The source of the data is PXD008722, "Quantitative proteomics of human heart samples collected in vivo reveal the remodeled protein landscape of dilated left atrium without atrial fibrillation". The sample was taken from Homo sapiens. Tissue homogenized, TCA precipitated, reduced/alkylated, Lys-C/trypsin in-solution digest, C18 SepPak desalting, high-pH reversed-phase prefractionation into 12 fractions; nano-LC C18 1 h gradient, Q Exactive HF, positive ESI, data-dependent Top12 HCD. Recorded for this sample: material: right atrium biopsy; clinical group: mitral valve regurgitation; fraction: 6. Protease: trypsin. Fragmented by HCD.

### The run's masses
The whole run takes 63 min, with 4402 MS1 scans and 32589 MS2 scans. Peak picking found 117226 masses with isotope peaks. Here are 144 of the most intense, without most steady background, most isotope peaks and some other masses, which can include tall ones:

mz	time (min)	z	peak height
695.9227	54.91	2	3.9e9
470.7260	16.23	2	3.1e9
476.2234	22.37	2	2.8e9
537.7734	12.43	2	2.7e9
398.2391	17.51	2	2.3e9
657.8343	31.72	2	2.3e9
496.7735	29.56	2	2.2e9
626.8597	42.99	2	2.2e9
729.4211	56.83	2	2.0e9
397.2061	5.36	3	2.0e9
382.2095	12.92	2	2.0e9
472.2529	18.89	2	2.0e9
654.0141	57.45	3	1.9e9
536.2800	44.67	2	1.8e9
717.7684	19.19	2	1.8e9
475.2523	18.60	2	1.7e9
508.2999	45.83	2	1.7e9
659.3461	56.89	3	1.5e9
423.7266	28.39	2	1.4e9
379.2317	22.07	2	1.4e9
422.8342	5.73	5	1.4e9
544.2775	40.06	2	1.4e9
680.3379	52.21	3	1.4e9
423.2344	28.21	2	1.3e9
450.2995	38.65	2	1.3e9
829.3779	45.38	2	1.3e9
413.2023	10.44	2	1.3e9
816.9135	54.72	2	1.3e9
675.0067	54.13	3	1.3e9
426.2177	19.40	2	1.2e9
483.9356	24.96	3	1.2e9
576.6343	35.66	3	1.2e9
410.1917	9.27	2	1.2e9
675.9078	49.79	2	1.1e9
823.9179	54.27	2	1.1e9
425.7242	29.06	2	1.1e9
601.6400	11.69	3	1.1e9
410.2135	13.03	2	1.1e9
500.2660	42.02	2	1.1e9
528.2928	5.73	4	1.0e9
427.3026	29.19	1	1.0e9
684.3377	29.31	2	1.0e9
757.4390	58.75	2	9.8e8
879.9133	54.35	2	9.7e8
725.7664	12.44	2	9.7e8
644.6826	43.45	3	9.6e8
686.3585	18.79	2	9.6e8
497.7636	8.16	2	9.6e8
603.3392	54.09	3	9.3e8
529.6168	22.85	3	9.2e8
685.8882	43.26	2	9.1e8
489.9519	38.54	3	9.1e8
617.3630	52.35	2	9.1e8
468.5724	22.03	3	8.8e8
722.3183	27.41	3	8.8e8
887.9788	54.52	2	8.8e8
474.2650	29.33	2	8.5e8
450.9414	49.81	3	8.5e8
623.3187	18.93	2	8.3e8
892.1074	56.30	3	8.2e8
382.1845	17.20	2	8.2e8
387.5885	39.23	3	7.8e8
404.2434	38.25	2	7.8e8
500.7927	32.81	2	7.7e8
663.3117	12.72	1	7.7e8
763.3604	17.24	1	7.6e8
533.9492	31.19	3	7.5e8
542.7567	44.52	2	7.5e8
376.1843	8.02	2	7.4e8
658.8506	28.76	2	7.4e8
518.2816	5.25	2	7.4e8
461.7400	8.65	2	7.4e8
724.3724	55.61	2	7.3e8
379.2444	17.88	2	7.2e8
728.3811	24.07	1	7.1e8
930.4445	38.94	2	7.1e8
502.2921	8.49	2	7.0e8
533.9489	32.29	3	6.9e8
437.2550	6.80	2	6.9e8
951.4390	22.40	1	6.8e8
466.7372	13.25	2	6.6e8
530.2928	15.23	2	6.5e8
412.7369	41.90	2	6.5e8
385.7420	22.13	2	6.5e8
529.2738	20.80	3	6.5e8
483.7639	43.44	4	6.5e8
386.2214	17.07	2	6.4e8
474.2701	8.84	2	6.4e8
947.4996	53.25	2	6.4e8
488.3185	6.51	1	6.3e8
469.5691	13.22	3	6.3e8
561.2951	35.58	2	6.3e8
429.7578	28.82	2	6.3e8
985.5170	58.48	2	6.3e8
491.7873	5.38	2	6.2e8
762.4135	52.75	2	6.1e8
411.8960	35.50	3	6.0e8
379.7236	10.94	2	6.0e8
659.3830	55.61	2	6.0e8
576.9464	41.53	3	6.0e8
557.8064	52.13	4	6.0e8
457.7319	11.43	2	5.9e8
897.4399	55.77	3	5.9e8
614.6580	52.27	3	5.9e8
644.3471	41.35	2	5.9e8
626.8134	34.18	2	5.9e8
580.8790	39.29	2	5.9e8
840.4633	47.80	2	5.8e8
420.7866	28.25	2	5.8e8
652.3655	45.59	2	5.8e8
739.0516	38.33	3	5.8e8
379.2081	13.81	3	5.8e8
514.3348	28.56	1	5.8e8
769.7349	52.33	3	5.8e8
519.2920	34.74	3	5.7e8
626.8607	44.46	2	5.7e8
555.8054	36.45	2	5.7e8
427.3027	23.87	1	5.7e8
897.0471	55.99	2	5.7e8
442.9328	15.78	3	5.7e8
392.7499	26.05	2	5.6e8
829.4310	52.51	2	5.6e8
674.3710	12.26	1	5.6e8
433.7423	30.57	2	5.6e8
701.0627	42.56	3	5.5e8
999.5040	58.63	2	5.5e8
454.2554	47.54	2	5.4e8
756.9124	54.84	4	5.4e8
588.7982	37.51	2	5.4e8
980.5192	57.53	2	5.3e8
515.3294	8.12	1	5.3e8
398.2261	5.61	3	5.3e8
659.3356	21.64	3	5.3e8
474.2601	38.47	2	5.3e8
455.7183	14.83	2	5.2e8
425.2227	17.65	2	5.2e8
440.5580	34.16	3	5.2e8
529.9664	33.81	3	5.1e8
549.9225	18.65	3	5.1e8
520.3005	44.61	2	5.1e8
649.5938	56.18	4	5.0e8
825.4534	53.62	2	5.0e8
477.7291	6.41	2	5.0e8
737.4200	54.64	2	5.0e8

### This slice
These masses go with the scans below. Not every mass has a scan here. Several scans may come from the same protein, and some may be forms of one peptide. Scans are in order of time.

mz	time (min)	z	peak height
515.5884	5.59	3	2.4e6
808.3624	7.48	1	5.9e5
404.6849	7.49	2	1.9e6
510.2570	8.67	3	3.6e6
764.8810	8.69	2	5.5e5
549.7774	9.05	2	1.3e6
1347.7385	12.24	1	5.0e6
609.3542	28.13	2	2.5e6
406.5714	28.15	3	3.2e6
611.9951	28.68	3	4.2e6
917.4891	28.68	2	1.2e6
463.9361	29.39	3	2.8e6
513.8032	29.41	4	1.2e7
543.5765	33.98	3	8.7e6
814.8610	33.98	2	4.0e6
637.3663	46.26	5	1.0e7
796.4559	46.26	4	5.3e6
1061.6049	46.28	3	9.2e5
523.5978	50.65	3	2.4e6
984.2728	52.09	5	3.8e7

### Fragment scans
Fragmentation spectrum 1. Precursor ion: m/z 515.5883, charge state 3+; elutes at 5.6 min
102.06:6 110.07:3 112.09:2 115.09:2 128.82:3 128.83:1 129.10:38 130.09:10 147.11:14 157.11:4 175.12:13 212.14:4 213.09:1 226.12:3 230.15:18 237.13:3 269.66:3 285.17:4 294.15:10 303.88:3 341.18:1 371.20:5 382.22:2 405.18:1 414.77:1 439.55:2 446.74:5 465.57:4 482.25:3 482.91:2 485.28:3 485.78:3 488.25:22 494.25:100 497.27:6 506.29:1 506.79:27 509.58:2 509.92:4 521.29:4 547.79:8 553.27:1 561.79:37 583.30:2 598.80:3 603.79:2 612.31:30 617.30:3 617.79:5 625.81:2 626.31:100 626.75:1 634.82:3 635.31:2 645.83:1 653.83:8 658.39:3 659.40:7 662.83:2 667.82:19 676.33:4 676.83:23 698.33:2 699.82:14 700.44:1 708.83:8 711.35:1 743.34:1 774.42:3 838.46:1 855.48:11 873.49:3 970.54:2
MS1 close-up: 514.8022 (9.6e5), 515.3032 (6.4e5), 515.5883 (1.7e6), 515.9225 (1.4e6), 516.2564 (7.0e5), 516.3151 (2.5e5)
Likeliest peptide: RQPRPQETEEM[+15.9949]K 99%
Source protein: Torsin-1A-interacting protein 1 (TOR1AIP1, Q5JTV8)
Ion assignments:
ion	m/z
imm(E)	102.06
imm(R-NH3)	112.09
y1-H2O	129.10
y1-NH3	130.09
y1	147.11
y2-CH4SO	230.15
b4(2+)	269.66
b2	285.17
y2	294.15
b3	382.22
y3-H2O	405.18
b7(2+)	446.74
parent-CH4SO(3+)	494.25
b8(2+)	497.27
parent-H2O(3+)	509.58
parent-NH3(3+)	509.92
b4-NH3	521.29
b9-NH3(2+)	553.27
b9(2+)	561.79
b10-H2O(2+)	617.30
b10-NH3(2+)	617.79
b10(2+)	626.31
b11(2+)	699.82

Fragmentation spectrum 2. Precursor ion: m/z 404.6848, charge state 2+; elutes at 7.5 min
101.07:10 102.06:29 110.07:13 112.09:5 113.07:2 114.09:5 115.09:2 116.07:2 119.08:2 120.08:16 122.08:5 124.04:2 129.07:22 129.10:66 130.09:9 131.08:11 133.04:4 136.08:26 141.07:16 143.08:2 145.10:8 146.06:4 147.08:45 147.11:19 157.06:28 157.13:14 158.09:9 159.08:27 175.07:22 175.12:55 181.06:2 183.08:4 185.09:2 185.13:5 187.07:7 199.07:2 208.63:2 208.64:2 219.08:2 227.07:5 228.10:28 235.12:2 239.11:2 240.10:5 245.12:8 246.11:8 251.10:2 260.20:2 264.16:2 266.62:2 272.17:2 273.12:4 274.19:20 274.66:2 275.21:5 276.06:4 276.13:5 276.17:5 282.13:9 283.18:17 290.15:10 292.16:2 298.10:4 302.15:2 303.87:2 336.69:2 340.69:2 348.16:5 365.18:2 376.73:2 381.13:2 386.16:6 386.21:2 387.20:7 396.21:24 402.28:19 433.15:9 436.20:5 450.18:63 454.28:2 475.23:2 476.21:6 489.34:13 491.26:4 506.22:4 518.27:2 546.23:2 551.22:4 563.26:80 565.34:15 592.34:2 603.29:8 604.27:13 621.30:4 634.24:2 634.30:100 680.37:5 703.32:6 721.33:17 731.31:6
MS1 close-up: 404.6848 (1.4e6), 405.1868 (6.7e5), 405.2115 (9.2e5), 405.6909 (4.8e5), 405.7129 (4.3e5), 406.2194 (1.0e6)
Likeliest peptide: SSALC[+57.0215]DR 99%
Source protein: Serine/threonine-protein phosphatase 2A 55 kDa regulatory subunit B delta isoform (PPP2R2D, Q66LE6)
Ion assignments:
ion	m/z
imm(R-NH3)	112.09
int(SA-CO)	131.08
imm(C(cam))	133.04
int(SA-H2O)	141.07
a2	147.08
b2-H2O	157.06
int(AL-CO)	157.13
y1-NH3	158.09
int(SA)	159.08
b2	175.07
y1	175.12
int(AL)	185.13
b3-H2O	228.10
b3	246.11
y2-NH3	273.12
int(C[+57.0215]D)	276.06
y4(2+)	282.13
y2	290.15
y3-NH3	433.15
y3	450.18
y4-NH3	546.23
y4	563.26
y5	634.30
y6-H2O	703.32
y6	721.33

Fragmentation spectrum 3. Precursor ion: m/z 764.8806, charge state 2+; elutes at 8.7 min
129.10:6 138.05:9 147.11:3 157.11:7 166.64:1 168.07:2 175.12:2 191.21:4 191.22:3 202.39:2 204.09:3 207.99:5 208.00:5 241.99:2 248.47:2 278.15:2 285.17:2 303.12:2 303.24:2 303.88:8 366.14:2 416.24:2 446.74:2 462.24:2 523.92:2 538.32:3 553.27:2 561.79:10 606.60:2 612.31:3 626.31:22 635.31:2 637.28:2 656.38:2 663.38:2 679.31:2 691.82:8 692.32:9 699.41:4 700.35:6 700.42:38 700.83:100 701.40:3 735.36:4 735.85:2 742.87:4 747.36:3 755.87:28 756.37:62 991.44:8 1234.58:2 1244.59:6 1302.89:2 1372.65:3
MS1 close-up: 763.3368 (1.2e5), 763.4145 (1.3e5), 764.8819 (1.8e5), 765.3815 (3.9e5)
Relative to scan 1, the neutral mass is about 16.00 Da lighter. The peaks in common include scan 1's b2, b7(2+), b9(2+), b10(2+) and y1. Shifted by that mass, divided by the ion's charge: scan 1's b11(2+) to 691.82, y2 to 278.15.
Likeliest peptide: RQPRPQETEEMK 99%
Source protein: Torsin-1A-interacting protein 1 (TOR1AIP1, Q5JTV8)
Ion assignments:
ion	m/z
y1-H2O	129.10
y1	147.11
y2	278.15
b2	285.17
b7(2+)	446.74
b4	538.32
b9-NH3(2+)	553.27
b9(2+)	561.79
b10(2+)	626.31
y5	637.28
b11(2+)	691.82
b11(2+) isotope	692.32
parent-H2O(2+)	755.87
parent-NH3(2+)	756.37
y8	991.44
b10-NH3	1234.58
y10	1244.59
y11	1372.65

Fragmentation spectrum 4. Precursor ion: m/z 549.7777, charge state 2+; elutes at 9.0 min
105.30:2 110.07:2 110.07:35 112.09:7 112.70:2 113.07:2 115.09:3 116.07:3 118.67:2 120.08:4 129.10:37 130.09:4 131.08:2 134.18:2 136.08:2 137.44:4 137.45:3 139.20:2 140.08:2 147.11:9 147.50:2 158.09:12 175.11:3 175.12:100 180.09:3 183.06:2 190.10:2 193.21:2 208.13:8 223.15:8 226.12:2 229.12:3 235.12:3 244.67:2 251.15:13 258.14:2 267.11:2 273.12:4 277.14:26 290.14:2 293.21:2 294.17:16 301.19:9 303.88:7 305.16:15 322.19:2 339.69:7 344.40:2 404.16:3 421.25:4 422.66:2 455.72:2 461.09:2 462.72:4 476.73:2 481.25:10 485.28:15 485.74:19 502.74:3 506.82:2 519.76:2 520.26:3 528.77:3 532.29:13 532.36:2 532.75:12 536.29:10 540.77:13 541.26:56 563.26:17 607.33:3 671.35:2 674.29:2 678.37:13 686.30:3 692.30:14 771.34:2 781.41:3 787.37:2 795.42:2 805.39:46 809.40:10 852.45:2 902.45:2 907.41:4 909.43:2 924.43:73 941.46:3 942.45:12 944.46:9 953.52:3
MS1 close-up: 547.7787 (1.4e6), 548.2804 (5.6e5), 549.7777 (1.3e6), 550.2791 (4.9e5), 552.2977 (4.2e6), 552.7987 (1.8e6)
Likeliest peptide: HRIEAAMDR 99%
Source protein: Afadin (AFDN, P55196)
Ion assignments:
ion	m/z
imm(H)	110.07
imm(R-NH3)	112.09
y1-NH3	158.09
y1	175.12
y2-NH3	273.12
b2-NH3	277.14
y2	290.14
b2	294.17
b6(2+)	339.69
y3-NH3	404.16
b8(2+)	462.72
y8(2+)	481.25
b4	536.29
parent-H2O(2+)	540.77
parent-NH3(2+)	541.26
y5	563.26
b5	607.33
y6-H2O	674.29
b6	678.37
y6	692.30
a7	781.41
y7-H2O	787.37
y7	805.39
b7	809.40
b8-NH3	907.41
b8	924.43
y8-NH3	944.46

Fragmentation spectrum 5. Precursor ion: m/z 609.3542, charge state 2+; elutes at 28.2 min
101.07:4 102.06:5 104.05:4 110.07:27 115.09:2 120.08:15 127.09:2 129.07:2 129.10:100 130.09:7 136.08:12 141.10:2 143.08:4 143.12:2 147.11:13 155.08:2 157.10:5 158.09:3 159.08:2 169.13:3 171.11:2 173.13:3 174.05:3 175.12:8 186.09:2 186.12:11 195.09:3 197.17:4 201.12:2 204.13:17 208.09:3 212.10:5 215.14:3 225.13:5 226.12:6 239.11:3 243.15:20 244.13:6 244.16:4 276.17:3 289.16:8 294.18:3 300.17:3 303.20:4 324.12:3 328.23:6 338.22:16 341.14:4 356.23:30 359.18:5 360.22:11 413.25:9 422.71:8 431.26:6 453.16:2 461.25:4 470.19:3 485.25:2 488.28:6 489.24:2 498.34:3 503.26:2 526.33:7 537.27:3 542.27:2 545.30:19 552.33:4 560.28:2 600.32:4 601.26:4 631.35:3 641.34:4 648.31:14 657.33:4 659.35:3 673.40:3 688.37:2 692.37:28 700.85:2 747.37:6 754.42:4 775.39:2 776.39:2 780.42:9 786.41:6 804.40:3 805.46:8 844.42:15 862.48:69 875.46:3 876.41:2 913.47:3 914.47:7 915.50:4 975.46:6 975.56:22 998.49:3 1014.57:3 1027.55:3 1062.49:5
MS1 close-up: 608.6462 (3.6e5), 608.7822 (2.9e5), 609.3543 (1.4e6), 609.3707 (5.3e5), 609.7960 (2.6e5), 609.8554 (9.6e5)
Likeliest peptide: GGKIGLFGGAGVGK 99%
Source protein: ATP synthase F(1) complex subunit beta, mitochondrial (ATP5F1B, P06576)
Ion assignments:
ion	m/z
int(GA-CO)	101.07
imm(F)	120.08
int(GA)	129.07
y1-H2O	129.10
y1-NH3	130.09
int(IG-CO)	143.12
y1	147.11
int(GV)	157.10
int(IG)	171.11
int(GGA)	186.09
y2-H2O	186.12
y2	204.13
b3-H2O	225.13
b3-NH3	226.12
b3	243.15
y3	303.20
a4	328.23
b4-H2O	338.22
b4	356.23
y4	360.22
b5	413.25
y5	431.26
y6	488.28
a6	498.34
b6	526.33
y7	545.30
y12(2+)	552.33
b7	673.40
y8	692.37
y9	805.46
y10	862.48
b11	915.50
y11	975.56
b12	1014.57

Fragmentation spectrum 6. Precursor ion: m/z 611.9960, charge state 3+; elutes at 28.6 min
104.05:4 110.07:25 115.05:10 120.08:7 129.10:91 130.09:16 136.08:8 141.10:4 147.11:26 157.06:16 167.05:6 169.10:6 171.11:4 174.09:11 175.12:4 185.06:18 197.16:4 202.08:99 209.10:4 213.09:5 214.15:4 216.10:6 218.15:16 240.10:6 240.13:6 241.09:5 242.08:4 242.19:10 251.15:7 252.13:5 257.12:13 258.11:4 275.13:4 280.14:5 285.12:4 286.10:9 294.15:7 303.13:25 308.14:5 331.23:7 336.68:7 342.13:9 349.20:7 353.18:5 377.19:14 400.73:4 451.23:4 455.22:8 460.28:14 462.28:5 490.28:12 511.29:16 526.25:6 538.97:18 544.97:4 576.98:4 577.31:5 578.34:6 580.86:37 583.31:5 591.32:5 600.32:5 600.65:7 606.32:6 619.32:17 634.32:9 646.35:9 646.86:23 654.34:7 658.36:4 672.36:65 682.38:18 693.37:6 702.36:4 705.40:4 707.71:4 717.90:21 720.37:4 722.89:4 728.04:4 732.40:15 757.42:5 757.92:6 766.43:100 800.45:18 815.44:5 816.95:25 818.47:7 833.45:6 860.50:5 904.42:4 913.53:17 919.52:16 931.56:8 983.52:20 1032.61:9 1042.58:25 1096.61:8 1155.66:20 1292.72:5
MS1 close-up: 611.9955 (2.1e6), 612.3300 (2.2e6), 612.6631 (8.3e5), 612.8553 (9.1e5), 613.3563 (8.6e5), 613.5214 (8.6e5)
Likeliest peptide: SNTPAAHLEIKPDELAK 99%
Source protein: SPATS2-like protein (SPATS2L, Q9NUQ6)
Ion assignments:
ion	m/z
imm(H)	110.07
y1-H2O	129.10
y1-NH3	130.09
int(PA-CO)	141.10
y1	147.11
int(PA)	169.10
a2	174.09
b2-NH3	185.06
b2	202.08
int(AH)	209.10
int(PD)	213.09
int(NT)	216.10
y2	218.15
int(PAA)	240.13
int(IK)	242.19
int(HL)	251.15
a3	275.13
int(AAH)	280.14
b3-H2O	285.12
b3-NH3	286.10
b3	303.13
y3	331.23
y6(2+)	336.68
int(PDE)	342.13
int(PAAH)	377.19
y7(2+)	400.73
int(AHLE)	451.23
int(PDEL)	455.22
y4	460.28
int(PAAHL)	490.28
y14(3+)	511.29
int(PDELA)	526.25
y15(3+)	544.97
y10(2+)	578.34
parent-NH3(3+)	606.32
int(PAAHLE)	619.32
y11(2+)	646.86
y6-H2O	654.34
y6	672.36
y12(2+)	682.38
y13(2+)	717.90
y14-H2O(2+)	757.42
y14-H2O(2+) isotope	757.92
y14(2+)	766.43
y7	800.45
y15(2+)	816.95
b9-NH3	904.42
y8	913.53
y9	1042.58
y10	1155.66
y11	1292.72

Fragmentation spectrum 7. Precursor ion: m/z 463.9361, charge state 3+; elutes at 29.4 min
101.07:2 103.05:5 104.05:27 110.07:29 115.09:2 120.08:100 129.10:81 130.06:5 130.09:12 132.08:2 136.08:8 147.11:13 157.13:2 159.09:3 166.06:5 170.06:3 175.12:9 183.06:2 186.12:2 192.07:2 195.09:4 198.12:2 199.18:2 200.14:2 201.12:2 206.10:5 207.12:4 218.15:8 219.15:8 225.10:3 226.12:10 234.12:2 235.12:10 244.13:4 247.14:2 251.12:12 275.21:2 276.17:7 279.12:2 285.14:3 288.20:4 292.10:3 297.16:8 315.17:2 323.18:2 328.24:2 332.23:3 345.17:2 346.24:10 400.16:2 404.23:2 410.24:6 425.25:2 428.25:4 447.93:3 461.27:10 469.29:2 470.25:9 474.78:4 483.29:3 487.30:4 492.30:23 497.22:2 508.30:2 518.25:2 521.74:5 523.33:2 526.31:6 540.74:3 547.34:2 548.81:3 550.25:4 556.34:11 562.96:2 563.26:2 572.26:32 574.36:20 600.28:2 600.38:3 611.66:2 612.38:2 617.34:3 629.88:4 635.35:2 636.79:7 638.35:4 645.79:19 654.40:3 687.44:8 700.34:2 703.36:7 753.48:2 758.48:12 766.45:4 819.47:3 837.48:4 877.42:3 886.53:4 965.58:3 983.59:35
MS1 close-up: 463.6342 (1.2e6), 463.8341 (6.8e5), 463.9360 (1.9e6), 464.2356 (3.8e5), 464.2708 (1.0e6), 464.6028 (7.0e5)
Likeliest peptide: MFKPQALLDKAK 99%
Source protein: Fermitin family homolog 2 (FERMT2, Q96AC1)
Ion assignments:
ion	m/z
imm(Q)	101.07
imm(M)	104.05
imm(F)	120.08
y1-H2O	129.10
y1-NH3	130.09
y1	147.11
int(PQ-CO)	198.12
y2-H2O	200.14
y2-NH3	201.12
y2	218.15
int(PQ)	226.12
int(DK)	244.13
a2	251.12
int(FK)	276.17
b2	279.12
int(PQA)	297.16
int(DKA)	315.17
y3-H2O	328.24
y3	346.24
int(PQAL)	410.24
int(KPQA)	425.25
int(LDKA)	428.25
y4	461.27
y9-H2O(2+)	483.29
y9(2+)	492.30
int(PQALL)	523.33
y10-H2O(2+)	547.34
y10(2+)	556.34
y5	574.36
y11(2+)	629.88
int(PQALLD)	638.35
y6	687.44
b6	703.36
y7	758.48
y8	886.53
y9-H2O	965.58
y9	983.59

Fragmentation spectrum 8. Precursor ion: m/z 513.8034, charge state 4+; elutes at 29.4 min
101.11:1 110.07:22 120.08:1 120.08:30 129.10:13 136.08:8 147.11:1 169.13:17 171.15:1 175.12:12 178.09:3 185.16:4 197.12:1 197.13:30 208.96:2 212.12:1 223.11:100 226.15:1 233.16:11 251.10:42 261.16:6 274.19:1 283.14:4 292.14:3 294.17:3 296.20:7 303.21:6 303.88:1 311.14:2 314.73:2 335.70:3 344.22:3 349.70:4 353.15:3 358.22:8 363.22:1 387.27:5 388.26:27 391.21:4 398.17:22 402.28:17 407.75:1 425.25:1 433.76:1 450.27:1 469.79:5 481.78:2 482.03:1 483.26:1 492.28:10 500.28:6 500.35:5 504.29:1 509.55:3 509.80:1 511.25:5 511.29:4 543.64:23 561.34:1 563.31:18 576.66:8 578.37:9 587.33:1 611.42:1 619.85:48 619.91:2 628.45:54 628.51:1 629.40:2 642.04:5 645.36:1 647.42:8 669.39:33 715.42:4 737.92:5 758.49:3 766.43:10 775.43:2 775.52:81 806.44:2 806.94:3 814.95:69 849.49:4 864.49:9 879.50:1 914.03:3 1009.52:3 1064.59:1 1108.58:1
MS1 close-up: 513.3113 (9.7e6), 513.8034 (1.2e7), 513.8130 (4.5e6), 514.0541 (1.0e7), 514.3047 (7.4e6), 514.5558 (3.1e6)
Likeliest peptide: KPVVPGHVLVC[+57.0215]PLRPVER 99%
Source protein: Bis(5'-adenosyl)-triphosphatase (FHIT, P49789)
Ion assignments:
ion	m/z
a1	101.11
imm(H)	110.07
y1	175.12
b2	226.15
int(PGH)	292.14
int(PVV)	296.20
b7-NH3(2+)	349.70
b7(2+)	358.22
int(VPGH)	391.21
b8(2+)	407.75
y7-NH3(2+)	425.25
y7(2+)	433.76
int(PVVPG)	450.27
y17(4+)	481.78
y17(4+) isotope	482.03
y4-NH3	483.26
y12(3+)	492.28
y4	500.28
int(PGHVL)	504.29
parent-NH3(4+)	509.55
parent-NH3(4+) isotope	509.80
y13(3+)	511.29
y14(3+)	543.64
b6-NH3	561.34
y9(2+)	563.31
y15(3+)	576.66
b6	578.37
int(PVVPGH)	587.33
y10(2+)	619.85
y17(3+)	642.04
y11(2+)	669.39
b7	715.42
y12(2+)	737.92
y13(2+)	766.43
y14-NH3(2+)	806.44
y14-NH3(2+) isotope	806.94
y14(2+)	814.95
y7-NH3	849.49
y15(2+)	864.49
y16(2+)	914.03
y8-NH3	1009.52
y9-NH3	1108.58

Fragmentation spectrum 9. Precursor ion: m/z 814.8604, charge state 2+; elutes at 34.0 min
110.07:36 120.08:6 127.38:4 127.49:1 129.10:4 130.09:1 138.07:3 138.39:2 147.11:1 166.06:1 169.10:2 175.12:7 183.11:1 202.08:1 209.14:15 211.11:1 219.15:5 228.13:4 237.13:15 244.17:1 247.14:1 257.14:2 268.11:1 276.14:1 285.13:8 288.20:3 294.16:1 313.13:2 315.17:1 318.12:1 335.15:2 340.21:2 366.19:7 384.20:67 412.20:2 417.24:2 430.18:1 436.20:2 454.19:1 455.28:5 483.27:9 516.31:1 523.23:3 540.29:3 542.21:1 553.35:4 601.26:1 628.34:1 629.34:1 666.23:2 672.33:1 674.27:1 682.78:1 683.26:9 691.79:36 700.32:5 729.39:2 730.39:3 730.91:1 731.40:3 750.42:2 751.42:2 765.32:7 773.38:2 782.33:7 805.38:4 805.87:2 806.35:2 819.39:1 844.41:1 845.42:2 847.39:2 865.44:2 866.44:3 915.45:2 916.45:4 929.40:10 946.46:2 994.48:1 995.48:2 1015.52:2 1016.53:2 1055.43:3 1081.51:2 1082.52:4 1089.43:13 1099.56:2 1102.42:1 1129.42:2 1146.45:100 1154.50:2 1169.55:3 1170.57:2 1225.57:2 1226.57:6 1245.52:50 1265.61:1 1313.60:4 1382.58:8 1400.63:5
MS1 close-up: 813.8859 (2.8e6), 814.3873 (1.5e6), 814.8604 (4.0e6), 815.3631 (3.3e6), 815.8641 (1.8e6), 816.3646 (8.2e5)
Likeliest peptide: VFHVGC[+57.0215]FVC[+57.0215]STC[+57.0215]R 99%
Source protein: Thyroid receptor-interacting protein 6 (TRIP6, Q15654)
Ion assignments:
ion	m/z
imm(H)	110.07
imm(F)	120.08
y1	175.12
int(HV-CO)	209.14
a2	219.15
int(HV)	237.13
b2	247.14
int(FH-CO)	257.14
int(FH)	285.13
int(HVG)	294.16
y2-NH3	318.12
y2	335.15
b3-H2O	366.19
b3	384.20
y3	436.20
int(HVGC[+57.0215])	454.19
a4	455.28
b4	483.27
y4	523.23
b5	540.29
y5-NH3	666.23
a6	672.33
y11-H2O(2+)	682.78
y5	683.26
y11(2+)	691.79
b6	700.32
y12(2+)	765.32
y6	782.33
parent-NH3(2+)	806.35
a7	819.39
b7	847.39
y7	929.40
b8	946.46
y8	1089.43
y9-NH3	1129.42
y9	1146.45
y10	1245.52
y11	1382.58
Probable co-eluting peptide: LNSSGSSEDSFVEIR [z=2] - b2 228.13, y2 288.20, b3 315.17, y3 417.24, y4 516.31, y6 750.42, y7 865.44, y8 994.48, y9 1081.51, y11 1225.57

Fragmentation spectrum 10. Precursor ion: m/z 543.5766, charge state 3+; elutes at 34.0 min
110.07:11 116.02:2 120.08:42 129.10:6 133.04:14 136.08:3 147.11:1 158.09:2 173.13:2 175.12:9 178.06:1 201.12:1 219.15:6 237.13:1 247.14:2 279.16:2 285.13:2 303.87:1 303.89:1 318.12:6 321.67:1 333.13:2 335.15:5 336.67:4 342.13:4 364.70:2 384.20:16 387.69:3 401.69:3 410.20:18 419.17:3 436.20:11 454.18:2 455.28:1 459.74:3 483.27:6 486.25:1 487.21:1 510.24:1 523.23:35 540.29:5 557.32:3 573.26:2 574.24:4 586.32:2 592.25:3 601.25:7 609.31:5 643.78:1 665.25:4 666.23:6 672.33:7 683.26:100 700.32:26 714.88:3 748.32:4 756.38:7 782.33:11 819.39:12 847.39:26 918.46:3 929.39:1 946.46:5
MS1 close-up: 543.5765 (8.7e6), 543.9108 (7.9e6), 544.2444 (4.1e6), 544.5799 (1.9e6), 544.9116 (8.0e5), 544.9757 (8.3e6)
The same neutral mass as scan 9, at another charge and at about the same time. Shared peaks include scan 9's b8, y1, y2, y3, y4, y5, y6 and y7.
Likeliest peptide: VFHVGC[+57.0215]FVC[+57.0215]STC[+57.0215]R 99%
Source protein: Thyroid receptor-interacting protein 6 (TRIP6, Q15654)
Ion assignments:
ion	m/z
imm(H)	110.07
imm(F)	120.08
imm(C(cam))	133.04
y1-NH3	158.09
y1	175.12
a2	219.15
int(HV)	237.13
b2	247.14
int(FH)	285.13
y2-NH3	318.12
y5-H2O(2+)	333.13
y2	335.15
y5(2+)	342.13
b3	384.20
y3-NH3	419.17
y3	436.20
int(HVGC[+57.0215])	454.18
a4	455.28
b4	483.27
y4	523.23
b5	540.29
y5-H2O	665.25
y5-NH3	666.23
a6	672.33
y5	683.26
b6	700.32
y6	782.33
a7	819.39
b7	847.39
a8	918.46
y7	929.39
b8	946.46

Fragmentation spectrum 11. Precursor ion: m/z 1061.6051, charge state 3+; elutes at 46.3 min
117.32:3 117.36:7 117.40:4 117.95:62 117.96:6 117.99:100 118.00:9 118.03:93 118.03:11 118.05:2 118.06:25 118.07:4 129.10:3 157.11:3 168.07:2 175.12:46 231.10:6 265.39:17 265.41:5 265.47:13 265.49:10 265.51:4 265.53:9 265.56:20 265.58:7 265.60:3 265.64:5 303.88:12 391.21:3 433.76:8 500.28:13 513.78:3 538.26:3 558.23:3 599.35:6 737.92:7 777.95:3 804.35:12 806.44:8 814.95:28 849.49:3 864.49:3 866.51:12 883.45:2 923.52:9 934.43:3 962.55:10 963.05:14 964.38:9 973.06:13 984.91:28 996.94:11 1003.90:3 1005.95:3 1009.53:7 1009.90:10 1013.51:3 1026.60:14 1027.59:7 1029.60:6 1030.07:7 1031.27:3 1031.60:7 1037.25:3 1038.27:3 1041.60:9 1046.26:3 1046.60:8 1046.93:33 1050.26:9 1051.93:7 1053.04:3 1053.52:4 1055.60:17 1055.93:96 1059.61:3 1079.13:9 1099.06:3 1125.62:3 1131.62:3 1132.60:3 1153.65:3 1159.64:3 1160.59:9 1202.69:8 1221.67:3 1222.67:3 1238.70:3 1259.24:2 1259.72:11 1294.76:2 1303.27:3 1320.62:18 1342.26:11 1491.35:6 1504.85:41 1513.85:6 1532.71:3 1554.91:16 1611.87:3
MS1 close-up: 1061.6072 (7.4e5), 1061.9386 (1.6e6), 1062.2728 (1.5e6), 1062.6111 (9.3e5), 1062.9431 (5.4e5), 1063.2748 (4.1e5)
Against scan 8, the neutral mass is about 1130.61 Da heavier. Shared peaks include scan 8's y1, y4, y7(2+), y12(2+), y14(2+) and y15(2+). Moved by the same mass, divided by the ion's charge: scan 8's b7(2+) to 923.52 (b17(2+) here), b8(2+) to 973.06 (b18(2+) here).
Likeliest peptide: TELSFALVNRKPVVPGHVLVC[+57.0215]PLRPVER 99%
Source protein: Bis(5'-adenosyl)-triphosphatase (FHIT, P49789)
Ion assignments:
ion	m/z
y1-H2O	157.11
y1	175.12
b2	231.10
int(VPGH)	391.21
y7(2+)	433.76
y4	500.28
y8(2+)	513.78
y12(2+)	737.92
b14(2+)	777.95
y14-NH3(2+)	806.44
y14(2+)	814.95
y7-NH3	849.49
y15(2+)	864.49
y7	866.51
b17(2+)	923.52
y17(2+)	962.55
y17(2+) isotope	963.05
b18(2+)	973.06
y26(3+)	984.91
y8-NH3	1009.53
y18(2+)	1026.60
b19(2+)	1029.60
parent-H2O(3+)	1055.60
parent-NH3(3+)	1055.93
b20(2+)	1079.13
y9	1125.62
b10	1131.62
y21-NH3(2+)	1202.69
y10-NH3	1221.67
y10-NH3 isotope	1222.67
y10	1238.70
y22-NH3(2+)	1259.24
b11	1259.72
y23-NH3(2+)	1294.76
y23(2+)	1303.27
b24(2+)	1342.26
b27(2+)	1504.85
y13-H2O	1513.85
b14	1554.91
y14-NH3	1611.87
Probable co-eluting peptide: GFLTERDDILC[+57.0215]PDC[+57.0215]GKDI [z=2] - y7 804.35, b8 934.43, y8 964.38, b10 1160.59, b11 1320.62, b13 1532.71

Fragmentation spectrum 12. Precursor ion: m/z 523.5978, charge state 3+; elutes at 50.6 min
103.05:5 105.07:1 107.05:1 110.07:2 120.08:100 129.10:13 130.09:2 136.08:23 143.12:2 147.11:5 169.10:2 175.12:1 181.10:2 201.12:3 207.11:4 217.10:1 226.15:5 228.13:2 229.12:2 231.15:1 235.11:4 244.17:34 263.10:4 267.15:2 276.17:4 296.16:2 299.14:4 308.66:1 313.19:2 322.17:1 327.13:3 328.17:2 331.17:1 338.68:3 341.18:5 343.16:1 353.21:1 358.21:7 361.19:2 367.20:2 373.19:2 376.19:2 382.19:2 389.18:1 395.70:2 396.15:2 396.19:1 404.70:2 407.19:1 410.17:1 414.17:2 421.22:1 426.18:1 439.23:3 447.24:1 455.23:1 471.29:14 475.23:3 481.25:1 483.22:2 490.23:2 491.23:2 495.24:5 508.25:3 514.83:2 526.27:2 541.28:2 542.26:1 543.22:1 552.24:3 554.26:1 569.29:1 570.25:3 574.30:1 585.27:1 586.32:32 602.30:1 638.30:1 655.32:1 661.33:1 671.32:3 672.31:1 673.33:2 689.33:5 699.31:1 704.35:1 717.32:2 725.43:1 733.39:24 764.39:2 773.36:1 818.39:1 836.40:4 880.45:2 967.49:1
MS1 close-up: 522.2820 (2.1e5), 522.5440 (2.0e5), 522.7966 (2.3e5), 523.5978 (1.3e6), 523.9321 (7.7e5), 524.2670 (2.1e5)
Likeliest peptide: FKYYSFFDLNPK 99%
Source protein: Fermitin family homolog 2 (FERMT2, Q96AC1) (or a close relative)
Ion assignments:
ion	m/z
imm(F)	120.08
y1-H2O	129.10
y1-NH3	130.09
imm(Y)	136.08
y1	147.11
int(DL-CO)	201.12
int(SF-CO)	207.11
int(SF-H2O)	217.10
y2-H2O	226.15
int(LN)	228.13
int(DL)	229.12
int(SF)	235.11
y2	244.17
int(FD)	263.10
b2	276.17
int(YY-CO)	299.14
int(YY)	327.13
y3-NH3	341.18
int(DLN)	343.16
y3	358.21
y6(2+)	367.20
int(FDL)	376.19
int(YYS-H2O)	396.15
int(FFD)	410.17
int(YYS)	414.17
b3-H2O	421.22
b3	439.23
int(KYY)	455.23
y4	471.29
int(FDLN)	490.23
int(KYYS)	542.26
y5-NH3	569.29
a4	574.30
b4-NH3	585.27
y5	586.32
b4	602.30
a5	661.33
b5-H2O	671.32
b5	689.33
y6	733.39
b6-H2O	818.39
b6	836.40
y7	880.45
y8	967.49

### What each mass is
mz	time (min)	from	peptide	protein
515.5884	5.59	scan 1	RQPRPQETEEM[+15.9949]K	TOR1AIP1
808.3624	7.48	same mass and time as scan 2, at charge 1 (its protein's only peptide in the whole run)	SSALC[+57.0215]DR	PPP2R2D (rests on one peptide)
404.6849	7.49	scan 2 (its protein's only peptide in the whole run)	SSALC[+57.0215]DR	PPP2R2D (rests on one peptide)
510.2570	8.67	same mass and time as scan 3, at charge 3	RQPRPQETEEMK	TOR1AIP1
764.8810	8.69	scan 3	RQPRPQETEEMK	TOR1AIP1
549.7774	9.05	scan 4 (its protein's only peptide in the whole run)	HRIEAAMDR	AFDN (rests on one peptide)
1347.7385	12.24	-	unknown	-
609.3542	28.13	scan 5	GGKIGLFGGAGVGK	ATP5F1B
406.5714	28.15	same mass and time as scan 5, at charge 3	GGKIGLFGGAGVGK	ATP5F1B
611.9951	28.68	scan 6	SNTPAAHLEIKPDELAK	SPATS2L
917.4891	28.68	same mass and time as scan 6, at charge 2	SNTPAAHLEIKPDELAK	SPATS2L
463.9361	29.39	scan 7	MFKPQALLDKAK	FERMT2
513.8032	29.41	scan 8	KPVVPGHVLVC[+57.0215]PLRPVER	FHIT
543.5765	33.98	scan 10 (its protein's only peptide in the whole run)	VFHVGC[+57.0215]FVC[+57.0215]STC[+57.0215]R	TRIP6 (rests on one peptide)
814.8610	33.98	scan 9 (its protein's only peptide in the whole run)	VFHVGC[+57.0215]FVC[+57.0215]STC[+57.0215]R	TRIP6 (rests on one peptide)
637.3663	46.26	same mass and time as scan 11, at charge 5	TELSFALVNRKPVVPGHVLVC[+57.0215]PLRPVER	FHIT
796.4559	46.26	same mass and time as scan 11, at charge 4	TELSFALVNRKPVVPGHVLVC[+57.0215]PLRPVER	FHIT
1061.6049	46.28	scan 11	TELSFALVNRKPVVPGHVLVC[+57.0215]PLRPVER	FHIT
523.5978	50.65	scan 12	FKYYSFFDLNPK	FERMT2 (or a close relative)
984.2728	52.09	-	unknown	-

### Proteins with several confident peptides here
- Scans 7 and 12: 2 peptides of Fermitin family homolog 2 (FERMT2, Q96AC1). These scans cover residues 236-247 and 274-285 of its 680 residues. 1 of the peptides could also come from a close relative.
- Scans 8 and 11: 2 peptides of Bis(5'-adenosyl)-triphosphatase (FHIT, P49789). These scans cover residues 19-46 of its 147 residues.